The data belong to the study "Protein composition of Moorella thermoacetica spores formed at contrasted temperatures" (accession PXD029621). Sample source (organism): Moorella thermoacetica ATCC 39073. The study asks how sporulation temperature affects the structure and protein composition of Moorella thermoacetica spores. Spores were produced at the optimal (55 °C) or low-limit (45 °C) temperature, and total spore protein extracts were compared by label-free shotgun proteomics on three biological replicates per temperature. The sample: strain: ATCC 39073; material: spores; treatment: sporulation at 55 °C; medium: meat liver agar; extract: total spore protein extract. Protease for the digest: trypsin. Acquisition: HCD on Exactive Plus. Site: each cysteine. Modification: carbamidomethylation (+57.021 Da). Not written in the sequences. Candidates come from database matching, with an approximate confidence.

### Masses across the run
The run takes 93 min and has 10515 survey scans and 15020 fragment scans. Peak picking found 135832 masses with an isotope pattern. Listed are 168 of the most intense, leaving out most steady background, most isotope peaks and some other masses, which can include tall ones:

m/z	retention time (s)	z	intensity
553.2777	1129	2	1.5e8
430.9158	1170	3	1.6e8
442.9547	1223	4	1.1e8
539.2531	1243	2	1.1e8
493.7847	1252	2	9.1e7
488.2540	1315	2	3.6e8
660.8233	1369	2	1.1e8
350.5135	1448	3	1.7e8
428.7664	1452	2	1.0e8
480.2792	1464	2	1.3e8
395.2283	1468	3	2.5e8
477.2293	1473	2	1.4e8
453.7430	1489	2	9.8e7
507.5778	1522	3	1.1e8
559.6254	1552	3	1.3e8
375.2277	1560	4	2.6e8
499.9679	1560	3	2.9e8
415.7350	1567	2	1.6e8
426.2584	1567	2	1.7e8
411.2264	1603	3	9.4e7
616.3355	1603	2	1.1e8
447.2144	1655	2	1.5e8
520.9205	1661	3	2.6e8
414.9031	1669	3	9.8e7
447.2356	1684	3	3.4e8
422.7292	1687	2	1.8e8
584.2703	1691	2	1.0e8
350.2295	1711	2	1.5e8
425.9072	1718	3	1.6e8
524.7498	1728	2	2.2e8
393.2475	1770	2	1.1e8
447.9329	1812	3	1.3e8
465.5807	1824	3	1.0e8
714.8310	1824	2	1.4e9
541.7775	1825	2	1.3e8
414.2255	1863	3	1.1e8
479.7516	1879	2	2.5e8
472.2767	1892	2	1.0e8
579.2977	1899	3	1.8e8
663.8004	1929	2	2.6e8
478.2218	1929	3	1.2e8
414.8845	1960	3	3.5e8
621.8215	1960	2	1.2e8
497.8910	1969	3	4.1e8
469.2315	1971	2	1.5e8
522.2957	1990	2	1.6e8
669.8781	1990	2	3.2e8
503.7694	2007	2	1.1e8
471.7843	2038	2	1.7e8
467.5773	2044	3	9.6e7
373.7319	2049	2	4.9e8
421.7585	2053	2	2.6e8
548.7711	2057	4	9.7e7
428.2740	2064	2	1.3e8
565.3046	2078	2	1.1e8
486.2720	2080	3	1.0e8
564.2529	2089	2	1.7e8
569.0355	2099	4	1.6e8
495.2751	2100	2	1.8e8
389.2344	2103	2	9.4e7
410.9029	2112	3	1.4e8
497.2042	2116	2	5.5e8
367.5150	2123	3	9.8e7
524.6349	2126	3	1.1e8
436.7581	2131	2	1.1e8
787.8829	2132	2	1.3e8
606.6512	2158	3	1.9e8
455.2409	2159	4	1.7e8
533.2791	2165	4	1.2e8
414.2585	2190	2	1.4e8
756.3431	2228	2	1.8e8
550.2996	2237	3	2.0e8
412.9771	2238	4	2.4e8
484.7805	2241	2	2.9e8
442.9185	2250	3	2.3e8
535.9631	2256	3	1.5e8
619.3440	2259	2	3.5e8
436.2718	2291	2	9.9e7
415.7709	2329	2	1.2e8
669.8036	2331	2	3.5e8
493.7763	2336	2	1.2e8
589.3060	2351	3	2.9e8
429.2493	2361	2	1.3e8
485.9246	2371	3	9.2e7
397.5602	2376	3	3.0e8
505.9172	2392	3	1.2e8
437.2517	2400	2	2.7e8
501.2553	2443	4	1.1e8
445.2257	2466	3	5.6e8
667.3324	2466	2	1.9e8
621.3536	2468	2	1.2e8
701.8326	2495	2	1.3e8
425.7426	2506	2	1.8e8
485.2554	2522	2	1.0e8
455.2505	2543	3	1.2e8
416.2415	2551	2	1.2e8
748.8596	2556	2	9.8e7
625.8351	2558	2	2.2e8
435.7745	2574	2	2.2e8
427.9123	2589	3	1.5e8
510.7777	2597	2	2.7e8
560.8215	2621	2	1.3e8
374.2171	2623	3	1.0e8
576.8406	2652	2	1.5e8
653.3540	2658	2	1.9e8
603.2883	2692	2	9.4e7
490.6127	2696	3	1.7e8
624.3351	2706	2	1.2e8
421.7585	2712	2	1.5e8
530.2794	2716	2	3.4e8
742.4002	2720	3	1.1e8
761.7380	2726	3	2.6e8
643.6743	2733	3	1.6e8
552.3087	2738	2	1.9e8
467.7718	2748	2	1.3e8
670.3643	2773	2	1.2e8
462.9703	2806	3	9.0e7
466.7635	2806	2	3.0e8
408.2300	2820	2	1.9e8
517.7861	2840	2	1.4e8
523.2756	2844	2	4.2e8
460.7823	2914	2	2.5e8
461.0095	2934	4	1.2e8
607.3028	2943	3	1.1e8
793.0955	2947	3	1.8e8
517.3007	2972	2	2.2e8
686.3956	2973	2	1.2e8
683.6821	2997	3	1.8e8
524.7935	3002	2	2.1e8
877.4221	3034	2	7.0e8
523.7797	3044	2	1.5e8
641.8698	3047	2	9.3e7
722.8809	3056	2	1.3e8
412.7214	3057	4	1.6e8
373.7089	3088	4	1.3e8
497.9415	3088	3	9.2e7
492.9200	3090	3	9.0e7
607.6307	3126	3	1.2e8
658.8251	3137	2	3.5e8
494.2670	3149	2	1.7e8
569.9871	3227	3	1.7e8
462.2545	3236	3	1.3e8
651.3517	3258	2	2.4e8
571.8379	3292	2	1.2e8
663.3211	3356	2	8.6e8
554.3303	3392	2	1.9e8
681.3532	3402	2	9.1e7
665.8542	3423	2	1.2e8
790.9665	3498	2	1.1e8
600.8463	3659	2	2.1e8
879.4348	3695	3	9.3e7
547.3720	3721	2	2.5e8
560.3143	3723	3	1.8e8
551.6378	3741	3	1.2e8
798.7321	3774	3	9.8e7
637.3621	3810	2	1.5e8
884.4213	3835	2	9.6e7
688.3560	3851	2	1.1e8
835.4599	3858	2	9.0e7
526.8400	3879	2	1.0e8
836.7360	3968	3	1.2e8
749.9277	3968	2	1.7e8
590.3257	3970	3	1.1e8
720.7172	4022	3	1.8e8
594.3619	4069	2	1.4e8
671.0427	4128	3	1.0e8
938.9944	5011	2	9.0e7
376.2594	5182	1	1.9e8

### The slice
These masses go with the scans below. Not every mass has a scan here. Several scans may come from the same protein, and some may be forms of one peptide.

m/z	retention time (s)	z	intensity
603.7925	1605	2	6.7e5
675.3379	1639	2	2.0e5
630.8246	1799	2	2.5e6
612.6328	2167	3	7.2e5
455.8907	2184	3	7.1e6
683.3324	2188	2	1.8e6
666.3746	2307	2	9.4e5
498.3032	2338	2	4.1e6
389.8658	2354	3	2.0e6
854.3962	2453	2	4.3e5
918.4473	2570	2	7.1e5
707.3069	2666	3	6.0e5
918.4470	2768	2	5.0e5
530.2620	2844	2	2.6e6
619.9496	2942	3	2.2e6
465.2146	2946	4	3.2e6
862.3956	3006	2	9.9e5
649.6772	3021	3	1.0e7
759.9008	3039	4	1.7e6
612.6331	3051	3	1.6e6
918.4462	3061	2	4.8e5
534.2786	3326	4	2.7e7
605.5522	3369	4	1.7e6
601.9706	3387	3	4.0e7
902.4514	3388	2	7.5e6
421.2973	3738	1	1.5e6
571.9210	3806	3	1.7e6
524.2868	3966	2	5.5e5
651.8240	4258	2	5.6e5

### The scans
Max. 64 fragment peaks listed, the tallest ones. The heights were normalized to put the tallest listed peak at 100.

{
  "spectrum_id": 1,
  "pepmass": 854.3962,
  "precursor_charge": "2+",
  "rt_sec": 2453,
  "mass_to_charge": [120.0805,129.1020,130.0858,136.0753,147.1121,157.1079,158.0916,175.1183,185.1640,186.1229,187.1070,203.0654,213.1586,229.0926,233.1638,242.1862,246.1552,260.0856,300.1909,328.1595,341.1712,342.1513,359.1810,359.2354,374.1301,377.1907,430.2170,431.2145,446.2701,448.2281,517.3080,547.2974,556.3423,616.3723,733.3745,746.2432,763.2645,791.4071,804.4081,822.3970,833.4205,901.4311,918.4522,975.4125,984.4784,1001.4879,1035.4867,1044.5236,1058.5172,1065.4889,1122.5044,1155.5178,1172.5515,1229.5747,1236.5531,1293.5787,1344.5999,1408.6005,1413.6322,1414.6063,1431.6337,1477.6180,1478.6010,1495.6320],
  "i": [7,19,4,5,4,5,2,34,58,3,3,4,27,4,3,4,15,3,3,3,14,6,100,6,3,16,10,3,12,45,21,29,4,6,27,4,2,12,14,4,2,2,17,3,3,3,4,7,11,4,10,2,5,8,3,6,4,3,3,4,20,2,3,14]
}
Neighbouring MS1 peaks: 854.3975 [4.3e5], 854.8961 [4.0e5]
Assignment: IVSDGNGM[Oxidation]NAWVAW[Oxidation]R - 0.90
Fragment ions: 175.1183 = y1, 377.1907 = y2, 448.2281 = y3, 547.2974 = y4, 733.3745 = y5, 804.4081 = y6, 918.4522 = y7, 1065.4889 = y8, 1122.5044 = y9, 1236.5531 = y10, 1293.5787 = y11, 1408.6005 = y12, 1495.6320 = y13, 213.1586 = b2, 300.1909 = b3, 975.4125 = b10, 157.1079 = y1-H2O, 158.0916 = y1-NH3, 359.1810 = y2-H2O, 430.2170 = y3-H2O, 901.4311 = y7-NH3, 1001.4879 = y8-CH4SO, 1058.5172 = y9-CH4SO, 1172.5515 = y10-CH4SO, 1229.5747 = y11-CH4SO, 1344.5999 = y12-CH4SO, 1431.6337 = y13-CH4SO, 1477.6180 = y13-H2O, 1478.6010 = y13-NH3, 185.1640 = a2, 822.3970 = parent-CH4SO++, 187.1070 = int VS, 203.0654 = int SD, 229.0926 = int GNG, 260.0856 = int SDG, 374.1301 = int SDGN

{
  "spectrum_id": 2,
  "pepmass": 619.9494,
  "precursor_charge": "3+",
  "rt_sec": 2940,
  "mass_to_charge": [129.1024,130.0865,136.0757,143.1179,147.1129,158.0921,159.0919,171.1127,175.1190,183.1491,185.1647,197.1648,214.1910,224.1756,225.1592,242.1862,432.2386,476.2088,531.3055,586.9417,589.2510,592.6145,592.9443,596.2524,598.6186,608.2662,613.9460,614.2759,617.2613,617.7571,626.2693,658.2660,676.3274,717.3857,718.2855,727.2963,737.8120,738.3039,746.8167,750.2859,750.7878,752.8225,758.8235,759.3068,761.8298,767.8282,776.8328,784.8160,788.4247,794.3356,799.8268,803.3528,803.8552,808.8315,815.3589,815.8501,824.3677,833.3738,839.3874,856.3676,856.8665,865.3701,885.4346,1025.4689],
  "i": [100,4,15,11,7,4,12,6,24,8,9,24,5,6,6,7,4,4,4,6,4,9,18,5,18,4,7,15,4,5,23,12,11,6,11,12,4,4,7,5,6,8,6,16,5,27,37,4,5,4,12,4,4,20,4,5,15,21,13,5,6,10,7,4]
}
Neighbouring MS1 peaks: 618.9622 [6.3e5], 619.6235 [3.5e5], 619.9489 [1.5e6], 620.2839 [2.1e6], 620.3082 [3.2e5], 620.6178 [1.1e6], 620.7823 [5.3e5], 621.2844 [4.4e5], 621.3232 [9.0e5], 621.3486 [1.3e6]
Assignment: KIVSDGNGM[Oxidation]NAWVAWR + a calcium ion in place of two protons (+37.947 Da) (site open) - 0.90
Fragment ions: 175.1190 = y1, 432.2386 = y3, 531.3055 = y4, 717.3857 = y5, 788.4247 = y6, 759.3068 = y13++, 808.8315 = y14++, 865.3701 = y15++, 242.1862 = b2, 158.0921 = y1-NH3, 885.4346 = y7-NH3, 750.2859 = y13-H2O++, 750.7878 = y13-NH3++, 776.8328 = y14-CH4SO++, 799.8268 = y14-H2O++, 856.3676 = y15-H2O++, 856.8665 = y15-NH3++, 224.1756 = b2-H2O, 225.1592 = b2-NH3, 833.3738 = b15-H2O++, 214.1910 = a2, 598.6186 = parent-CH4SO+++, 613.9460 = parent-H2O+++, 614.2759 = parent-NH3+++, 159.0919 = imm(W)

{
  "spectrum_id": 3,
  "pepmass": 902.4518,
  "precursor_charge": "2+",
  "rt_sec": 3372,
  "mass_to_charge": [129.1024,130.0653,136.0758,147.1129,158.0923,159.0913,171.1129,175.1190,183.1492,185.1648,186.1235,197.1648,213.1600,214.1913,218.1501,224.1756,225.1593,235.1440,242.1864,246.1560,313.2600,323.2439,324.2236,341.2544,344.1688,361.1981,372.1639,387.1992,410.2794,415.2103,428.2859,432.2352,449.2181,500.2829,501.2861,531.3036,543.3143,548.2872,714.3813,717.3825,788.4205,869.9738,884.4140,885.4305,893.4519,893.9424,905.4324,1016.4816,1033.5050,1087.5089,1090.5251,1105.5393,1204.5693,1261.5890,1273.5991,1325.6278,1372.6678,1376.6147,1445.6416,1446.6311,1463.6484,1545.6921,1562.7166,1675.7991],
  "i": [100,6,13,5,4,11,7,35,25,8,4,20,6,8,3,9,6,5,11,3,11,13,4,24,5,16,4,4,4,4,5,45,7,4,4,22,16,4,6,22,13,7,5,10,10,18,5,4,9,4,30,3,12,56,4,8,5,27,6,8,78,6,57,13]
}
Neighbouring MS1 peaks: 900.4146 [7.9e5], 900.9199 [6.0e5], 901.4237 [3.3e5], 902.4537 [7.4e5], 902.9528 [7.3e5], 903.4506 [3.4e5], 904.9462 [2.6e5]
Relative to scan 2, this peptide measures about 53.94 Da lighter. Shared peaks include that scan's b2, y1, y3, y4, y5 and y6.
Assignment: KIVSDGNGMNAWVAWR - 0.99
Fragment ions: 175.1190 = y1, 361.1981 = y2, 432.2352 = y3, 531.3036 = y4, 717.3825 = y5, 788.4205 = y6, 1033.5050 = y8, 1090.5251 = y9, 1204.5693 = y10, 1261.5890 = y11, 1376.6147 = y12, 1463.6484 = y13, 1562.7166 = y14, 1675.7991 = y15, 242.1864 = b2, 341.2544 = b3, 428.2859 = b4, 543.3143 = b5, 714.3813 = b7, 1016.4816 = b10, 1273.5991 = b12, 1372.6678 = b13, 158.0923 = y1-NH3, 344.1688 = y2-NH3, 415.2103 = y3-NH3, 1445.6416 = y13-H2O, 1446.6311 = y13-NH3, 1545.6921 = y14-NH3, 224.1756 = b2-H2O, 225.1593 = b2-NH3, 323.2439 = b3-H2O, 410.2794 = b4-H2O, 214.1913 = a2, 313.2600 = a3, 893.4519 = parent-H2O++, 893.9424 = parent-NH3++, 171.1129 = int VA, 185.1648 = int IV-CO, 213.1600 = int IV, 372.1639 = int NAW, 159.0913 = imm(W)

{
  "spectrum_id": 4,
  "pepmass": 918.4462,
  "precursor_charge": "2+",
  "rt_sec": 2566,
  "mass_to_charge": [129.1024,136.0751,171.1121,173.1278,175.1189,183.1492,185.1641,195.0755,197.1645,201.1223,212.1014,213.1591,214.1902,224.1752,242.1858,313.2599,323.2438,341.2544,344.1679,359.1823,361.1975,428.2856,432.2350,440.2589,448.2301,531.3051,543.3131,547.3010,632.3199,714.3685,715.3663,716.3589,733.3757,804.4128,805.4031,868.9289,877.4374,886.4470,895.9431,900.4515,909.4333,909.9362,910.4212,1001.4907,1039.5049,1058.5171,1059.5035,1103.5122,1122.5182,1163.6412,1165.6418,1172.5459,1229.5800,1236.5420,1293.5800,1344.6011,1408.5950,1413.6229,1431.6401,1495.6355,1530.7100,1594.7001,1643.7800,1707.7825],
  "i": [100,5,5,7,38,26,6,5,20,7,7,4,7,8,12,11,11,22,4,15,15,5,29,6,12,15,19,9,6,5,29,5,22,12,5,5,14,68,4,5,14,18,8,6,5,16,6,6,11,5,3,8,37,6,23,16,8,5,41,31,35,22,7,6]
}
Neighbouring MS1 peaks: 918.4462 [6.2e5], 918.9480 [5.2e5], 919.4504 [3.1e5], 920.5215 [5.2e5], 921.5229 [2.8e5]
Compared with scan 2, this peptide measures about 21.95 Da lighter. The peaks in common include scan 2's b2, y1, y3 and y4.
Assignment: KIVSDGNGM[Oxidation]NAW[Oxidation]VAWR - 0.70
Fragment ions: 175.1189 = y1, 361.1975 = y2, 432.2350 = y3, 531.3051 = y4, 733.3757 = y5, 804.4128 = y6, 1122.5182 = y9, 1293.5800 = y11, 1408.5950 = y12, 1495.6355 = y13, 1594.7001 = y14, 1707.7825 = y15, 242.1858 = b2, 341.2544 = b3, 428.2856 = b4, 543.3131 = b5, 1103.5122 = b11, 344.1679 = y2-NH3, 1001.4907 = y8-CH4SO, 1058.5171 = y9-CH4SO, 1229.5800 = y11-CH4SO, 1344.6011 = y12-CH4SO, 1431.6401 = y13-CH4SO, 1530.7100 = y14-CH4SO, 1643.7800 = y15-CH4SO, 224.1752 = b2-H2O, 323.2438 = b3-H2O, 214.1902 = a2, 313.2599 = a3, 886.4470 = parent-CH4SO++, 909.4333 = parent-H2O++, 909.9362 = parent-NH3++, 171.1121 = int VA, 185.1641 = int IV-CO, 213.1591 = int IV

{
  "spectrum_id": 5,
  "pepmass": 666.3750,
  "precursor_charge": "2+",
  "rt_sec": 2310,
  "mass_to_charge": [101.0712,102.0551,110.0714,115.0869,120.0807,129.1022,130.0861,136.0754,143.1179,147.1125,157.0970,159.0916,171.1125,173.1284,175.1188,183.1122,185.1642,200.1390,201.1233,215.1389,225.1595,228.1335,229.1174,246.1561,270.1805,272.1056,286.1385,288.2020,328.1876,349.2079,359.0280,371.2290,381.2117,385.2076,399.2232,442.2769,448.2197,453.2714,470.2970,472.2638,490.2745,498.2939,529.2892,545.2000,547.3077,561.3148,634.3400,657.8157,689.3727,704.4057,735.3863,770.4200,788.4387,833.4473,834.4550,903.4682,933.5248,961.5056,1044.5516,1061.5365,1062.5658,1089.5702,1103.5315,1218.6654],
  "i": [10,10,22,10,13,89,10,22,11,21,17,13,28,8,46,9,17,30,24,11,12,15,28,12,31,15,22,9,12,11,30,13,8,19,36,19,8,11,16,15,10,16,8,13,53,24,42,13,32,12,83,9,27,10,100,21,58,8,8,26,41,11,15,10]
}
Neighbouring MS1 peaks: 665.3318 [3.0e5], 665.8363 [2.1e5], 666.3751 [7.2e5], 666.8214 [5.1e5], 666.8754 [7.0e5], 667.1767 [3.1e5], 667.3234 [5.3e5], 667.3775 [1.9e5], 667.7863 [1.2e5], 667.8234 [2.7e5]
Assignment: LGVEVVTSPTTTK - 0.99
Fragment ions: 147.1125 = y1, 349.2079 = y3, 547.3077 = y5, 634.3400 = y6, 735.3863 = y7, 834.4550 = y8, 933.5248 = y9, 1062.5658 = y10, 1218.6654 = y12, 171.1125 = b2, 270.1805 = b3, 399.2232 = b4, 498.2939 = b5, 129.1022 = y1-H2O, 130.0861 = y1-NH3, 1044.5516 = y10-H2O, 381.2117 = b4-H2O, 143.1179 = a2, 371.2290 = a4, 470.2970 = a5, 157.0970 = int GV, 173.1284 = int VT-CO, 183.1122 = int VT-H2O, 201.1233 = int VT, 229.1174 = int VE, 286.1385 = int GVE, 328.1876 = int VEV, 385.2076 = int GVEV, 102.0551 = imm(E)
Probable second peptide in the scan: AAVGAQEYVPVAR/2 at m/z 665.86, with 175.1188 = y1, 246.1561 = y2, 442.2769 = y4, 704.4057 = y6, 833.4473 = y7, 961.5056 = y8, 1089.5702 = y10

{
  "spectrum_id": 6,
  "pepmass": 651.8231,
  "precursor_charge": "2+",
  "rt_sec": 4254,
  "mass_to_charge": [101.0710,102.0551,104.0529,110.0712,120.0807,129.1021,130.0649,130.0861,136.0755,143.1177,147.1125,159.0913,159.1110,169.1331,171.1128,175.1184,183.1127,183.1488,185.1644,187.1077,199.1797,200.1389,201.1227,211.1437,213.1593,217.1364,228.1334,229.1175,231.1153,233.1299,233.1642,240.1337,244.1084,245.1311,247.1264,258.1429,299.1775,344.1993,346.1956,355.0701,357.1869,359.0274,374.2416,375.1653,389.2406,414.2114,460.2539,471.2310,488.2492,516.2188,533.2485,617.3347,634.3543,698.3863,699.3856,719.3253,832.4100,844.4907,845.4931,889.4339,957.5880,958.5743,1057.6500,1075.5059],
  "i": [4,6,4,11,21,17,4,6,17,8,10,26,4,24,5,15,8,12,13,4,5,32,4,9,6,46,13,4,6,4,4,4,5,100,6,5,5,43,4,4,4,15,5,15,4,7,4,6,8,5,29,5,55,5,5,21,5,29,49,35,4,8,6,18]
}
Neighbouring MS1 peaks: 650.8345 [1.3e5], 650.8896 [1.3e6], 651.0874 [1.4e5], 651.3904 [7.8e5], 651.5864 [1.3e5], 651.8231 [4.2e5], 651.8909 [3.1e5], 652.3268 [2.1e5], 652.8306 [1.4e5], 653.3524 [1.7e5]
Assignment: NLWGLWPTCR - 0.99
Fragment ions: 175.1184 = y1, 533.2485 = y4, 719.3253 = y5, 832.4100 = y6, 889.4339 = y7, 1075.5059 = y8, 228.1334 = b2, 414.2114 = b3, 471.2310 = b4, 516.2188 = y4-NH3, 200.1389 = a2, 159.0913 = imm(W)

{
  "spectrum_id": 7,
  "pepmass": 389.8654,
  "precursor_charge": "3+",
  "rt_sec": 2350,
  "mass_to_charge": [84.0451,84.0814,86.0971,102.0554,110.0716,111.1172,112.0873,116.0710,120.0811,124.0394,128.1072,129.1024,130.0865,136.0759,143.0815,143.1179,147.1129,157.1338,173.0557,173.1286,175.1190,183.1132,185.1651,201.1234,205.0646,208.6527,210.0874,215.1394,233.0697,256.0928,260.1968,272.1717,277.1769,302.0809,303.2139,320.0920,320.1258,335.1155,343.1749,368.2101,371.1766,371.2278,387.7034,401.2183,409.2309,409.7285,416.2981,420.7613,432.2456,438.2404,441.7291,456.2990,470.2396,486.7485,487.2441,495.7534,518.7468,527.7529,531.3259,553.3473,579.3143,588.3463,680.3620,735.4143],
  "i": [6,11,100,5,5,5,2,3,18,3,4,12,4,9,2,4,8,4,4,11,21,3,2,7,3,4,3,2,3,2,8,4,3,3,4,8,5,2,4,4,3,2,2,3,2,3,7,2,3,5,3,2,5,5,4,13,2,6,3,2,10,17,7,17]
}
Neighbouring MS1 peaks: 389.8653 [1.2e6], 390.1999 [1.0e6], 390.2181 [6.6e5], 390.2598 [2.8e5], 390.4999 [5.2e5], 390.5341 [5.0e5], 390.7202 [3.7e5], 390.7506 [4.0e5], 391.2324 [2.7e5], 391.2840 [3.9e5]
Assignment: unidentified

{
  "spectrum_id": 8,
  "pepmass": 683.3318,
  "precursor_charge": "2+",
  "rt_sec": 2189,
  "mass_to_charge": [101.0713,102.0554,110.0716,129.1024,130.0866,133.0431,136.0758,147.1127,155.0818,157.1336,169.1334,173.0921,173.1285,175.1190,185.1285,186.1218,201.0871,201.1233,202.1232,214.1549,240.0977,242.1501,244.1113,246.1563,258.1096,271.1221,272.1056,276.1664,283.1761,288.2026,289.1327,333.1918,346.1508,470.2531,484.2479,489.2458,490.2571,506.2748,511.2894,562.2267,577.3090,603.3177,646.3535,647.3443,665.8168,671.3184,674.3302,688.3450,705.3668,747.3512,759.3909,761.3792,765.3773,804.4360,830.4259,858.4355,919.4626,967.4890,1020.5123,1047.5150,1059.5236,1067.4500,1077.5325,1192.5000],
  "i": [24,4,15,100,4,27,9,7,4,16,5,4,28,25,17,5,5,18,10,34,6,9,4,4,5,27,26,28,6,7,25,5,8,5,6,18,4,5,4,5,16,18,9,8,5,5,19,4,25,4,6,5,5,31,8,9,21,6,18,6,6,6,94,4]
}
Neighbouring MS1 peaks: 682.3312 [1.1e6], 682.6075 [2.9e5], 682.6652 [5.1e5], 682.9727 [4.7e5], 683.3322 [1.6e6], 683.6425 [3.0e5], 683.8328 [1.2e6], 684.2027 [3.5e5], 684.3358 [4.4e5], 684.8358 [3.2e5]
Assignment: CKGTDVQAW[Dioxidation]IR - 0.90
Fragment ions: 175.1190 = y1, 288.2026 = y2, 506.2748 = y3, 577.3090 = y4, 705.3668 = y5, 804.4360 = y6, 919.4626 = y7, 1020.5123 = y8, 1077.5325 = y9, 603.3177 = y10++, 289.1327 = b2, 346.1508 = b3, 562.2267 = b5, 489.2458 = y3-NH3, 688.3450 = y5-NH3, 1059.5236 = y9-H2O, 271.1221 = b2-H2O, 272.1056 = b2-NH3, 133.0431 = a1, 674.3302 = parent-H2O++, 186.1218 = int KG, 101.0713 = imm(Q)

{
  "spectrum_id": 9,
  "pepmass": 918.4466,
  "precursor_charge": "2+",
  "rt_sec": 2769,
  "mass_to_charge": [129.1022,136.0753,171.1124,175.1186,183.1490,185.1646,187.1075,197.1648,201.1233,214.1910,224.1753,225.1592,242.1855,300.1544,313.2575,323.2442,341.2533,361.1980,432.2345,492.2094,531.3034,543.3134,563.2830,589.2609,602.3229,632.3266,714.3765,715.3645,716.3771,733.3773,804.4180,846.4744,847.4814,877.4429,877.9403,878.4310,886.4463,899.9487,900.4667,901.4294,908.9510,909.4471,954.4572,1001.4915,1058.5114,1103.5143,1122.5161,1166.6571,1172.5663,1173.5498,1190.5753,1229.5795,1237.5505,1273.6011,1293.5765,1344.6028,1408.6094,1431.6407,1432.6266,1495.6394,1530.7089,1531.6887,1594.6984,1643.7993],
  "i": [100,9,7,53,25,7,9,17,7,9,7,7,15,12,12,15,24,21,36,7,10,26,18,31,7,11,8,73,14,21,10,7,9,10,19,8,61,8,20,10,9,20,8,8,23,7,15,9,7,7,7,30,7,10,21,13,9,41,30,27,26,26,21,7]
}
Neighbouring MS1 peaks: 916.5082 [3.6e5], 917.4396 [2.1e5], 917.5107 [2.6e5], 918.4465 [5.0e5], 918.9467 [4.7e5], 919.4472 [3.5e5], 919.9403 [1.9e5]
Against scan 2, this peptide measures about 21.95 Da lighter. Shared peaks include scan 2's b2, y1, y3 and y4.
Assignment: KIVSDGNGM[Oxidation]NAW[Oxidation]VAWR - 0.90
Fragment ions: 175.1186 = y1, 361.1980 = y2, 432.2345 = y3, 531.3034 = y4, 733.3773 = y5, 804.4180 = y6, 1122.5161 = y9, 1293.5765 = y11, 1408.6094 = y12, 1495.6394 = y13, 1594.6984 = y14, 242.1855 = b2, 341.2533 = b3, 543.3134 = b5, 714.3765 = b7, 1103.5143 = b11, 901.4294 = y7-NH3, 1001.4915 = y8-CH4SO, 1058.5114 = y9-CH4SO, 1172.5663 = y10-CH4SO, 1229.5795 = y11-CH4SO, 1344.6028 = y12-CH4SO, 1431.6407 = y13-CH4SO, 1530.7089 = y14-CH4SO, 1643.7993 = y15-CH4SO, 224.1753 = b2-H2O, 225.1592 = b2-NH3, 323.2442 = b3-H2O, 214.1910 = a2, 313.2575 = a3, 886.4463 = parent-CH4SO++, 909.4471 = parent-H2O++

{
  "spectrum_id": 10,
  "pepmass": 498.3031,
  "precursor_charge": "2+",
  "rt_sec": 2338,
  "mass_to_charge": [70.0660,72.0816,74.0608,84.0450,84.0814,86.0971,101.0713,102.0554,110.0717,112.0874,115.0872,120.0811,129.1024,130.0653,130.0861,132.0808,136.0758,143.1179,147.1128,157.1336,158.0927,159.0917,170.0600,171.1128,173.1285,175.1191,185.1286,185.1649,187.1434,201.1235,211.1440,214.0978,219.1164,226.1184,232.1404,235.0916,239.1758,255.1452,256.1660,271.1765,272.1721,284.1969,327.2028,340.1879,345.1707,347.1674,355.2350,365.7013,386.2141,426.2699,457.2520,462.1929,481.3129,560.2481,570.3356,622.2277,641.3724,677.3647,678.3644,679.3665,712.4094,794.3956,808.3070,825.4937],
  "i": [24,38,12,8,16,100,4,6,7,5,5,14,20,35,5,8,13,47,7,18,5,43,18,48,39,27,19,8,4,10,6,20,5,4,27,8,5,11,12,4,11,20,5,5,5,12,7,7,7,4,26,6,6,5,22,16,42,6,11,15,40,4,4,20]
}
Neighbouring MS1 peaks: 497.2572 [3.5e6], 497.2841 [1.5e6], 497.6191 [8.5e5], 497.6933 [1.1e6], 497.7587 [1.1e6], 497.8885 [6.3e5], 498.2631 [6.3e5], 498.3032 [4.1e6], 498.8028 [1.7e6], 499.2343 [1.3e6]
Assignment: AVLAAIANPR - 0.99
Fragment ions: 175.1191 = y1, 272.1721 = y2, 386.2141 = y3, 457.2520 = y4, 570.3356 = y5, 641.3724 = y6, 712.4094 = y7, 825.4937 = y8, 171.1128 = b2, 284.1969 = b3, 355.2350 = b4, 426.2699 = b5, 158.0927 = y1-NH3, 255.1452 = y2-NH3, 143.1179 = a2, 157.1336 = int LA-CO, 185.1286 = int LA, 256.1660 = int LAA, 327.2028 = int AAIA, 70.0660 = imm(P), 72.0816 = imm(V), 86.0971 = imm(L/I), 112.0874 = imm(R-NH3)

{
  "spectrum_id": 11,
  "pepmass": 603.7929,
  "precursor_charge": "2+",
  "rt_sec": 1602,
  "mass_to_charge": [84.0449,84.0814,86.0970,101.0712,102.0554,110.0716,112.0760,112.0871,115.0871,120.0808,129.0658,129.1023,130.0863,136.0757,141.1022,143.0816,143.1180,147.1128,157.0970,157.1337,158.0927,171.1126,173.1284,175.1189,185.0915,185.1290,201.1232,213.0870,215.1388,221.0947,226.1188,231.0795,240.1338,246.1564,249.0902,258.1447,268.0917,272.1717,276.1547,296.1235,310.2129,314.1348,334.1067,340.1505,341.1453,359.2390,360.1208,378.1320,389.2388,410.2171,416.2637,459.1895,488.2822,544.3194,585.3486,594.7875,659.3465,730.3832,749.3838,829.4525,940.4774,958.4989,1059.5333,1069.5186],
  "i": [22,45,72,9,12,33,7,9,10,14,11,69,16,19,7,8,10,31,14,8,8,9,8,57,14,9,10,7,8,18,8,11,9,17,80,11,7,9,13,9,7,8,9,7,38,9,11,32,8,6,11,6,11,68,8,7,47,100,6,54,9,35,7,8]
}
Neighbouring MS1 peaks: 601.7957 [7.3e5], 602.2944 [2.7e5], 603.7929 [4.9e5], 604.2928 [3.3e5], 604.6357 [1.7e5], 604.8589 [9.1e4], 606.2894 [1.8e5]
Assignment: M[Oxidation]TEVADGAGLAR - 0.99
Fragment ions: 175.1189 = y1, 246.1564 = y2, 359.2390 = y3, 416.2637 = y4, 544.3194 = y6, 659.3465 = y7, 730.3832 = y8, 829.4525 = y9, 958.4989 = y10, 1059.5333 = y11, 249.0902 = b2, 378.1320 = b3, 158.0927 = y1-NH3, 940.4774 = y10-H2O, 185.0915 = b2-CH4SO, 231.0795 = b2-H2O, 314.1348 = b3-CH4SO, 360.1208 = b3-H2O, 459.1895 = b4-H2O, 221.0947 = a2, 594.7875 = parent-H2O++, 101.0712 = int GA-CO, 129.0658 = int GA, 143.1180 = int VA-CO, 157.1337 = int LA-CO, 171.1126 = int VA, 185.1290 = int LA, 84.0449 = imm(E-H2O), 86.0970 = imm(L/I), 102.0554 = imm(E), 112.0871 = imm(R-NH3)

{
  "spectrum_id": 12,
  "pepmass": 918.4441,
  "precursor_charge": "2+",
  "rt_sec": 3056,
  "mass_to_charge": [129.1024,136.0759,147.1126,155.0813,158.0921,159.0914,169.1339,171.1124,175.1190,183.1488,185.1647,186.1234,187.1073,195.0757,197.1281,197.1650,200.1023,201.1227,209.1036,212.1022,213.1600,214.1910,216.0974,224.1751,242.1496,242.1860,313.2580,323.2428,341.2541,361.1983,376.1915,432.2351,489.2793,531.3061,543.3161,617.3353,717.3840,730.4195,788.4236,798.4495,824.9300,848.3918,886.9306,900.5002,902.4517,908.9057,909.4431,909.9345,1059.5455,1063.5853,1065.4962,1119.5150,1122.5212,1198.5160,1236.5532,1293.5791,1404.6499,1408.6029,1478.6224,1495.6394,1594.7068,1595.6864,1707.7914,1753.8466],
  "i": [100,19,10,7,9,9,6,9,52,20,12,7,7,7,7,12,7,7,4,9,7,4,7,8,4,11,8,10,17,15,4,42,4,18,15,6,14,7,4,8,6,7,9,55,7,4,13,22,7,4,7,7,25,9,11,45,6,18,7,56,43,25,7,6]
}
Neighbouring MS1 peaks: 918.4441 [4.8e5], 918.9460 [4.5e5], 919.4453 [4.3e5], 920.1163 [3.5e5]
Against scan 3, this peptide measures about 31.98 Da heavier. The peaks in common include scan 3's b3, b5, y1, y2, y3, y4, y5 and y6. Shifted by that mass: that scan's b13 to 1404.6499, y8 to 1065.4962, y9 to 1122.5212, y10 to 1236.5532, y11 to 1293.5791.
Assignment: KIVSDGNGM[Dioxidation]NAWVAWR - 0.90
Fragment ions: 175.1190 = y1, 361.1983 = y2, 432.2351 = y3, 531.3061 = y4, 717.3840 = y5, 788.4236 = y6, 902.4517 = y7, 1065.4962 = y8, 1122.5212 = y9, 1236.5532 = y10, 1293.5791 = y11, 1408.6029 = y12, 1495.6394 = y13, 1594.7068 = y14, 1707.7914 = y15, 242.1860 = b2, 341.2541 = b3, 543.3161 = b5, 1119.5150 = b11, 1404.6499 = b13, 158.0921 = y1-NH3, 1478.6224 = y13-NH3, 224.1751 = b2-H2O, 323.2428 = b3-H2O, 214.1910 = a2, 313.2580 = a3, 909.4431 = parent-H2O++, 909.9345 = parent-NH3++, 171.1124 = int VA, 185.1647 = int IV-CO, 187.1073 = int VS, 213.1600 = int IV, 159.0914 = imm(W)

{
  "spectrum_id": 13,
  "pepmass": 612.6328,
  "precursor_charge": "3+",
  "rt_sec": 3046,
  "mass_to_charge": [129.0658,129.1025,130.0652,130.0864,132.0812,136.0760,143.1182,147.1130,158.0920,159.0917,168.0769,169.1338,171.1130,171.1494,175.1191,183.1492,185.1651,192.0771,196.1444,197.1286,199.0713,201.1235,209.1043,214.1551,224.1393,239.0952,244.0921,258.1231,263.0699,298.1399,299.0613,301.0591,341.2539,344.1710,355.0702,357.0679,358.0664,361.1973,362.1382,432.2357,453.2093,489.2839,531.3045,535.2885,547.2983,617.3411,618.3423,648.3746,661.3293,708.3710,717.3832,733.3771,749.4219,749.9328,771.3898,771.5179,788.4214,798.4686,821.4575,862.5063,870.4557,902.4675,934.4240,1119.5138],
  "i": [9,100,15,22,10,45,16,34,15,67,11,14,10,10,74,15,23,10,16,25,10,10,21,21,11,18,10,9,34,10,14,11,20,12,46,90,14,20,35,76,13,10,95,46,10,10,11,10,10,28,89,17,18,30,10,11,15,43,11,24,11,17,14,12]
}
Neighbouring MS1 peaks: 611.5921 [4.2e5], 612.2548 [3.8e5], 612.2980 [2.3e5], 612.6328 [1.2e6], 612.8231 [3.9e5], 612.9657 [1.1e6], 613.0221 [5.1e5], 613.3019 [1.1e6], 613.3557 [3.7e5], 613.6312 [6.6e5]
Same neutral mass as scan 12, at another charge and at about the same time. Recurring here: that scan's b11, y1, y2, y3, y4, y5, y6 and y7.
Assignment: KIVSDGNGM[Dioxidation]NAWVAWR - 0.85
Fragment ions: 175.1191 = y1, 361.1973 = y2, 432.2357 = y3, 531.3045 = y4, 717.3832 = y5, 788.4214 = y6, 902.4675 = y7, 341.2539 = b3, 771.3898 = b8, 934.4240 = b9, 1119.5138 = b11, 158.0920 = y1-NH3, 344.1710 = y2-NH3, 159.0917 = imm(W)

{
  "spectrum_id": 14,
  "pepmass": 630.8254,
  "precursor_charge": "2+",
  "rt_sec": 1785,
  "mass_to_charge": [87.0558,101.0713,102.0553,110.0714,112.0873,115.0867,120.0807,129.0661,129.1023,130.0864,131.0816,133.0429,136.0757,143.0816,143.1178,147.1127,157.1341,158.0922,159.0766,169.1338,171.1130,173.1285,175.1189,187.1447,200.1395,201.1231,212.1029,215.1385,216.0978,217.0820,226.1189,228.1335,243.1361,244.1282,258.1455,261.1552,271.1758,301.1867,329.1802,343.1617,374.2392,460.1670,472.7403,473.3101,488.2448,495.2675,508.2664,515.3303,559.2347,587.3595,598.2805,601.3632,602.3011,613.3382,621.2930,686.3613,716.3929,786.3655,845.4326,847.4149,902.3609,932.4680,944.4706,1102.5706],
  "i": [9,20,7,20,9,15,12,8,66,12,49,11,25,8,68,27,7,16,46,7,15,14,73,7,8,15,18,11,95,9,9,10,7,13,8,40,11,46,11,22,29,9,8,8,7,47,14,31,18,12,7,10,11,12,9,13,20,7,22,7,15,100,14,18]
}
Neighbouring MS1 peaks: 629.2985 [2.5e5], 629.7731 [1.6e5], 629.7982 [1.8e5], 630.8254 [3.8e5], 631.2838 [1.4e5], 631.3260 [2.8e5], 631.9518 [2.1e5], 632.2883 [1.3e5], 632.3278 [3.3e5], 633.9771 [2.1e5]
Assignment: SAGISEDQVINK - 0.99
Fragment ions: 147.1127 = y1, 261.1552 = y2, 374.2392 = y3, 473.3101 = y4, 601.3632 = y5, 716.3929 = y6, 845.4326 = y7, 932.4680 = y8, 1102.5706 = y10, 159.0766 = b2, 216.0978 = b3, 329.1802 = b4, 129.1023 = y1-H2O, 130.0864 = y1-NH3, 244.1282 = y2-NH3, 131.0816 = a2, 301.1867 = a4, 258.1455 = int GIS, 343.1617 = int DQV, 460.1670 = int SEDQ, 87.0558 = imm(N), 101.0713 = imm(Q), 102.0553 = imm(E)

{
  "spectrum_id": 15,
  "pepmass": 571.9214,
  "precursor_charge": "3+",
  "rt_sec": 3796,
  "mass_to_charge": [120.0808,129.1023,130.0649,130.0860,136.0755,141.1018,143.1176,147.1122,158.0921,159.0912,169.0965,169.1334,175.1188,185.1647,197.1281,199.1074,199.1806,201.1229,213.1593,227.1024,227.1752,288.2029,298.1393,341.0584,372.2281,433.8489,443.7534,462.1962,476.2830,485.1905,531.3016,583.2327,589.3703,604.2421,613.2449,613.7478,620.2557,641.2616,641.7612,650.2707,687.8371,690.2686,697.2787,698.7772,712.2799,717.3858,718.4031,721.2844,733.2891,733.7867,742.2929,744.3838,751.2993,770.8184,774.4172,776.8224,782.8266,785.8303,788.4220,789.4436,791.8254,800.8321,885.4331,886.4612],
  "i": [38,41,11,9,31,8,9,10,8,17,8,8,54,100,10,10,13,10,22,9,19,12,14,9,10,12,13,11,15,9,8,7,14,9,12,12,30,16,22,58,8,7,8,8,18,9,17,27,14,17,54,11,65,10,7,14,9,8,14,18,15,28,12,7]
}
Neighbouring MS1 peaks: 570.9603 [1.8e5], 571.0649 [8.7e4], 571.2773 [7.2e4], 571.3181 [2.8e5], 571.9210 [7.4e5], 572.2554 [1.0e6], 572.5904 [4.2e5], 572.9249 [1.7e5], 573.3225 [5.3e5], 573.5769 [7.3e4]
Assignment: IVSDGNGMNAWVAWR with a calcium ion in place of two protons (+37.947 Da); the site is not settled - 0.40
Fragment ions: 175.1188 = y1, 531.3016 = y4, 717.3858 = y5, 788.4220 = y6, 751.2993 = y13++, 800.8321 = y14++, 213.1593 = b2, 158.0921 = y1-NH3, 885.4331 = y7-NH3, 698.7772 = y12-H2O++, 742.2929 = y13-H2O++, 791.8254 = y14-H2O++, 185.1647 = a2, 159.0912 = imm(W)

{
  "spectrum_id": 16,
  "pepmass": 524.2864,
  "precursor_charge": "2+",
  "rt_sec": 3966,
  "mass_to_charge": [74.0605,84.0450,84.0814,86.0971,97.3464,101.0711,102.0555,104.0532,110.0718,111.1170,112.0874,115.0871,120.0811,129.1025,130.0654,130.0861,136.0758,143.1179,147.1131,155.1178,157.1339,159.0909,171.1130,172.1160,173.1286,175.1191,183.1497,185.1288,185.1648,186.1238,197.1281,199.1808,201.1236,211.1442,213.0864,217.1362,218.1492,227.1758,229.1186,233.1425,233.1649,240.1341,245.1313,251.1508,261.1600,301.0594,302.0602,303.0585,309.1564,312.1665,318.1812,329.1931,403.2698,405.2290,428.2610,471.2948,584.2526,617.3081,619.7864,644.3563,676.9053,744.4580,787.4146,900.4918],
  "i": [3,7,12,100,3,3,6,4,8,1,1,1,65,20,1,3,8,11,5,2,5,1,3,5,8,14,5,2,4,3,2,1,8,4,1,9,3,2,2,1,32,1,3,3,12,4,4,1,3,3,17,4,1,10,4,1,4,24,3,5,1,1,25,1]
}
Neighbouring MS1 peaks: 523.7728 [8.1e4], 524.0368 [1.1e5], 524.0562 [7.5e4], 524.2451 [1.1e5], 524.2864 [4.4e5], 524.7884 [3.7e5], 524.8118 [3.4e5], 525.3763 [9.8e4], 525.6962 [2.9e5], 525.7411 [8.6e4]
Assignment: FLGLPDMVR - 0.99
Fragment ions: 175.1191 = y1, 405.2290 = y3, 617.3081 = y5, 309.1564 = y5++, 787.4146 = y7, 900.4918 = y8, 261.1600 = b2, 318.1812 = b3, 233.1649 = a2, 143.1179 = int LG-CO, 171.1130 = int LG, 183.1497 = int LP-CO, 211.1442 = int LP, 213.0864 = int PD, 86.0971 = imm(L/I), 104.0532 = imm(M), 112.0874 = imm(R-NH3), 120.0811 = imm(F)

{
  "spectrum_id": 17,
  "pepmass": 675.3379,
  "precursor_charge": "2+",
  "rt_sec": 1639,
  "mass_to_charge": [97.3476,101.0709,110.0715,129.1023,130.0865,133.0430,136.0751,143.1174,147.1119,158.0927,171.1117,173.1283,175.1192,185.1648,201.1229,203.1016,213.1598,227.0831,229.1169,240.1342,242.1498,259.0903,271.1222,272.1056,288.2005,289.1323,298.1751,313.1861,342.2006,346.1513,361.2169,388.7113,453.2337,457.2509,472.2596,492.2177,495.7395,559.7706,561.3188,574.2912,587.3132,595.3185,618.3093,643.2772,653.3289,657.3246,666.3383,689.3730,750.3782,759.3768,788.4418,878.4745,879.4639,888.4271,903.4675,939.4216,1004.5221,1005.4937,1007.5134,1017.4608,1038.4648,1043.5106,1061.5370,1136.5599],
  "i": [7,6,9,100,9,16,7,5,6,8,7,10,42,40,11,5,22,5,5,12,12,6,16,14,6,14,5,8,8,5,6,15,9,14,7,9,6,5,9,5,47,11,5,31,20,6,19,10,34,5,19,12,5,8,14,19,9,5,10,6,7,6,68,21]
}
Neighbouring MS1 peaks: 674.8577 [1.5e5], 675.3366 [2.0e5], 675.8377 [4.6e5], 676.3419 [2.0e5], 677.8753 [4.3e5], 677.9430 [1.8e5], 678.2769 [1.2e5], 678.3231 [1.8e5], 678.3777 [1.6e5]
Relative to scan 8, this peptide measures about 15.99 Da lighter. The peaks in common include that scan's b2, b3, y1 and y2. Moved by the same mass: scan 8's y4 to 561.3188, y5 to 689.3730, y6 to 788.4418, y7 to 903.4675, y8 to 1004.5221.
Assignment: CKGTDVQAW[Oxidation]IR - 0.70
Fragment ions: 175.1192 = y1, 288.2005 = y2, 561.3188 = y4, 689.3730 = y5, 788.4418 = y6, 903.4675 = y7, 1004.5221 = y8, 1061.5370 = y9, 595.3185 = y10++, 289.1323 = b2, 346.1513 = b3, 158.0927 = y1-NH3, 271.1222 = b2-H2O, 272.1056 = b2-NH3, 133.0430 = a1, 101.0709 = imm(Q)

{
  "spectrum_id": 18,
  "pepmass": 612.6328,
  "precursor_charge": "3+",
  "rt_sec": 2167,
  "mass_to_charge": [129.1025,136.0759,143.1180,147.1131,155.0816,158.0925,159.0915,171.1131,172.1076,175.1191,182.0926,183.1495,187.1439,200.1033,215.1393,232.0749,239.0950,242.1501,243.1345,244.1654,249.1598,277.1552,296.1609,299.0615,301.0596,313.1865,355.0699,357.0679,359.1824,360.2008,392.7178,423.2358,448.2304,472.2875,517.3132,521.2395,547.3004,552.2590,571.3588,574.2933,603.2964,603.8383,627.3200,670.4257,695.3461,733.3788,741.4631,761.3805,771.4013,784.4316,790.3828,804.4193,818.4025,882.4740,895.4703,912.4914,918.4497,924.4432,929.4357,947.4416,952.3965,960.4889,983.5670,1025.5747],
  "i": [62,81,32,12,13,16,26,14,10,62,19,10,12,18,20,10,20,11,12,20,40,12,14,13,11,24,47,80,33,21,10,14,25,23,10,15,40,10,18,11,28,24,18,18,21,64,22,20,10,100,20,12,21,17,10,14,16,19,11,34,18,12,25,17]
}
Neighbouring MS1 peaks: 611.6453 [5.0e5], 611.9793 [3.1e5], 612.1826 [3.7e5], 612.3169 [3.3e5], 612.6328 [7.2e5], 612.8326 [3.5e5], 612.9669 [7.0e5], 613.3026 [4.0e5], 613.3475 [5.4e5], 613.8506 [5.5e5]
Assignment: KIVSDGNGM[Oxidation]NAWVAW[Oxidation]R - 0.40
Fragment ions: 175.1191 = y1, 448.2304 = y3, 547.3004 = y4, 733.3788 = y5, 804.4193 = y6, 771.4013 = b8, 552.2590 = b11++, 158.0925 = y1-NH3, 359.1824 = y2-H2O, 918.4497 = parent++, 159.0915 = imm(W)

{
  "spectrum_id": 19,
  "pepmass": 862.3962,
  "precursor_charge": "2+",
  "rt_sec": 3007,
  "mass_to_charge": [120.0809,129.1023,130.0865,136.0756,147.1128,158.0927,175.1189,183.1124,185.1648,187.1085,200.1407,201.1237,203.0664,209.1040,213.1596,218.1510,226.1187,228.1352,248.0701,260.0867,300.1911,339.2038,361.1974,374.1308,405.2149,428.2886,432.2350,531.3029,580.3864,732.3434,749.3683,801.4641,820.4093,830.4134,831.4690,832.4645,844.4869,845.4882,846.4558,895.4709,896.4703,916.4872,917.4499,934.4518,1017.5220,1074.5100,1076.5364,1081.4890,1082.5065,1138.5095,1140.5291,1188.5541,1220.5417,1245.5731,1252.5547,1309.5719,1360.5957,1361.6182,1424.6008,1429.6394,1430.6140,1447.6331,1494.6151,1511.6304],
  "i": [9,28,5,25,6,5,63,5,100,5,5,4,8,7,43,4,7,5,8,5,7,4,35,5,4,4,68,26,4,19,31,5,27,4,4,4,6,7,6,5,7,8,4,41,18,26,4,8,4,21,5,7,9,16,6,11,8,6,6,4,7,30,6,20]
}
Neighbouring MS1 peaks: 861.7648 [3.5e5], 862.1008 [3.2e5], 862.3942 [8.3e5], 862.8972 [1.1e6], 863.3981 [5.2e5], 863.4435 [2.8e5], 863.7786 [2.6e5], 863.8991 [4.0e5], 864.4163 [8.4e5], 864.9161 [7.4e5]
Against scan 1, the neutral mass is about 16.00 Da heavier. The peaks in common include scan 1's b2, b3 and y1. Moved by the same mass: scan 1's y5 to 749.3683, y6 to 820.4093, y7 to 934.4518, y8 to 1081.4890, y9 to 1138.5095.
Assignment: IVSDGNGM[Oxidation]NAW[Dioxidation]VAWR - 0.90
Fragment ions: 175.1189 = y1, 361.1974 = y2, 432.2350 = y3, 531.3029 = y4, 749.3683 = y5, 820.4093 = y6, 934.4518 = y7, 1081.4890 = y8, 1138.5095 = y9, 1252.5547 = y10, 1309.5719 = y11, 1424.6008 = y12, 1511.6304 = y13, 213.1596 = b2, 300.1911 = b3, 158.0927 = y1-NH3, 732.3434 = y5-NH3, 1074.5100 = y9-CH4SO, 1188.5541 = y10-CH4SO, 1245.5731 = y11-CH4SO, 1360.5957 = y12-CH4SO, 1447.6331 = y13-CH4SO, 1494.6151 = y13-NH3, 185.1648 = a2, 187.1085 = int VS, 203.0664 = int SD, 260.0867 = int SDG, 374.1308 = int SDGN

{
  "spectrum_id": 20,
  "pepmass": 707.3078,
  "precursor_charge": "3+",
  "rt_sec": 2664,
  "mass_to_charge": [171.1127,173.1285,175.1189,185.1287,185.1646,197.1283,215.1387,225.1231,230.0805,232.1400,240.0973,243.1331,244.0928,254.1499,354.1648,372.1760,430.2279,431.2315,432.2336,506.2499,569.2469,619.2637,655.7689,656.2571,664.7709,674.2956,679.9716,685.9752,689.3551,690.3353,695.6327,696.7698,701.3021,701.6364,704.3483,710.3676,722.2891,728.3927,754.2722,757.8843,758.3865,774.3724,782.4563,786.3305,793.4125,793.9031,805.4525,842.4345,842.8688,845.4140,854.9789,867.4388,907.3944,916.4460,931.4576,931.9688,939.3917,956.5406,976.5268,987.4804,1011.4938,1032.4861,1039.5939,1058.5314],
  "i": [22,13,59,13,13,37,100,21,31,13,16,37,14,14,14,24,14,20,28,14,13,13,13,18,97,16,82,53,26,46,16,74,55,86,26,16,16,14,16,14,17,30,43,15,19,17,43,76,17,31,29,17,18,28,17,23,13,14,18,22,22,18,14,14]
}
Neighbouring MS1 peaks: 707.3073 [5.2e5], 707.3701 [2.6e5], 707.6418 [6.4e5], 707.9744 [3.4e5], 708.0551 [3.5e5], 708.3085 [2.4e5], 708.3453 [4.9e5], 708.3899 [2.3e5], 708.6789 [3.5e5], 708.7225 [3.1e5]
Assignment: no confident match

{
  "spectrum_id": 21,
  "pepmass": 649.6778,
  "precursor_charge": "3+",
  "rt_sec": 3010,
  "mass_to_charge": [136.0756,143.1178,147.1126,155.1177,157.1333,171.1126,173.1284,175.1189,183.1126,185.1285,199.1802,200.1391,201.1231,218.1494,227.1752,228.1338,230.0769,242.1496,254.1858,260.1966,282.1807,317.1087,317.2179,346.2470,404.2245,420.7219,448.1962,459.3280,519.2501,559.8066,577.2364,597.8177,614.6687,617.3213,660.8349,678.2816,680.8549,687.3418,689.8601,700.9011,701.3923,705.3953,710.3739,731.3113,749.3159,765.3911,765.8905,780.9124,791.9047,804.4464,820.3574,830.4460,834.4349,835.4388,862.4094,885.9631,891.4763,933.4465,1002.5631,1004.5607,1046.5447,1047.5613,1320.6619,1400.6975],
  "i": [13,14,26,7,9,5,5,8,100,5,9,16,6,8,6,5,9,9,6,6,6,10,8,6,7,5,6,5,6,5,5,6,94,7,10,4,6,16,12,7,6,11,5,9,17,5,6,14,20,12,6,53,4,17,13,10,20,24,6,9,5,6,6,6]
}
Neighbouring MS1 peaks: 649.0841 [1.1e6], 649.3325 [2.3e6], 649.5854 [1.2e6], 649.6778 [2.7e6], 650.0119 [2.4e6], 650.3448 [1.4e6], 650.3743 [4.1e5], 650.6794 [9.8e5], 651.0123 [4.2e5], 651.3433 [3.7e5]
Assignment: none found

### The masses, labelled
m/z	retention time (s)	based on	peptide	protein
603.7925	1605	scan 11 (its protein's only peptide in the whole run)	M[Oxidation]TEVADGAGLAR	Transcriptional regulator, Cro/CI family (Q2RHI8) (rests on one peptide)
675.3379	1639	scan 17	CKGTDVQAW[Oxidation]IR (uncertain)	LYZ of Gallus gallus, a contaminant, if the peptide is right
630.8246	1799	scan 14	SAGISEDQVINK	PHP-like protein (Q2RFL6)
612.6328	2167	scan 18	KIVSDGNGM[Oxidation]NAWVAW[Oxidation]R (only a guess)	LYZ of Gallus gallus, a contaminant, if the peptide is right
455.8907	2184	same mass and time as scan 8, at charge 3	CKGTDVQAW[Dioxidation]IR	LYZ of Gallus gallus, a contaminant
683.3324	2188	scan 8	CKGTDVQAW[Dioxidation]IR	LYZ of Gallus gallus, a contaminant
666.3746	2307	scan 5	LGVEVVTSPTTTK	DUF2229 domain-containing protein (Q2RJC4)
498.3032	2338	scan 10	AVLAAIANPR	PHP-like protein (Q2RFL6)
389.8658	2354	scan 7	unknown	-
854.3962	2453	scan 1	IVSDGNGM[Oxidation]NAWVAW[Oxidation]R	LYZ of Gallus gallus, a contaminant
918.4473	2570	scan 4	KIVSDGNGM[Oxidation]NAW[Oxidation]VAWR (uncertain)	LYZ of Gallus gallus, a contaminant, if the peptide is right
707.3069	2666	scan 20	unknown	-
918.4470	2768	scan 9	KIVSDGNGM[Oxidation]NAW[Oxidation]VAWR	LYZ of Gallus gallus, a contaminant
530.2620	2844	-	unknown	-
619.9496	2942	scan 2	KIVSDGNGM[Oxidation]NAWVAWR and a calcium ion in place of two protons (+37.947 Da), position not fixed by the fragments	LYZ of Gallus gallus, a contaminant
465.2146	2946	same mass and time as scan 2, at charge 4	KIVSDGNGM[Oxidation]NAWVAWR, carrying a calcium ion in place of two protons (+37.947 Da) at an undetermined site	LYZ of Gallus gallus, a contaminant
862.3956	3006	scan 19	IVSDGNGM[Oxidation]NAW[Dioxidation]VAWR	LYZ of Gallus gallus, a contaminant
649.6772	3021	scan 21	unknown	-
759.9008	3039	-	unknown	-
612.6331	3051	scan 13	KIVSDGNGM[Dioxidation]NAWVAWR	LYZ of Gallus gallus, a contaminant
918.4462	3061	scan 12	KIVSDGNGM[Dioxidation]NAWVAWR	LYZ of Gallus gallus, a contaminant
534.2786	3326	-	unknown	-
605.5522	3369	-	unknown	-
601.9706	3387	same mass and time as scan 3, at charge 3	KIVSDGNGMNAWVAWR	LYZ of Gallus gallus, a contaminant
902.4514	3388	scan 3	KIVSDGNGMNAWVAWR	LYZ of Gallus gallus, a contaminant
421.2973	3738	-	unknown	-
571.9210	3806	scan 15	IVSDGNGMNAWVAWR plus a calcium ion in place of two protons (+37.947 Da), site not determined (only a guess)	LYZ of Gallus gallus, a contaminant, if the peptide is right
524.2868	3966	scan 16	FLGLPDMVR	DUF2229 domain-containing protein (Q2RJC4)
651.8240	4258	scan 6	NLWGLWPTCR	DUF2229 domain-containing protein (Q2RJC4)

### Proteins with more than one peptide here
- Scans 1, 2, 3, 8, 9, 12, 13 and 19: 3 peptides of Lysozyme C (LYZ, P00698, Gallus gallus), a common contaminant. These scans cover residues 115-130 and 133-143 of its 147 residues. Scans 4, 15, 17 and 18 may belong here too.
- Scans 5, 6 and 16: 3 peptides of DUF2229 domain-containing protein (Moth_1151, Q2RJC4). These scans cover residues 27-39, 92-100 and 119-128 of its 328 residues.
- Scans 10 and 14: 2 peptides of PHP-like protein (Moth_2491, Q2RFL6). These scans cover residues 118-127 and 213-224 of its 248 residues.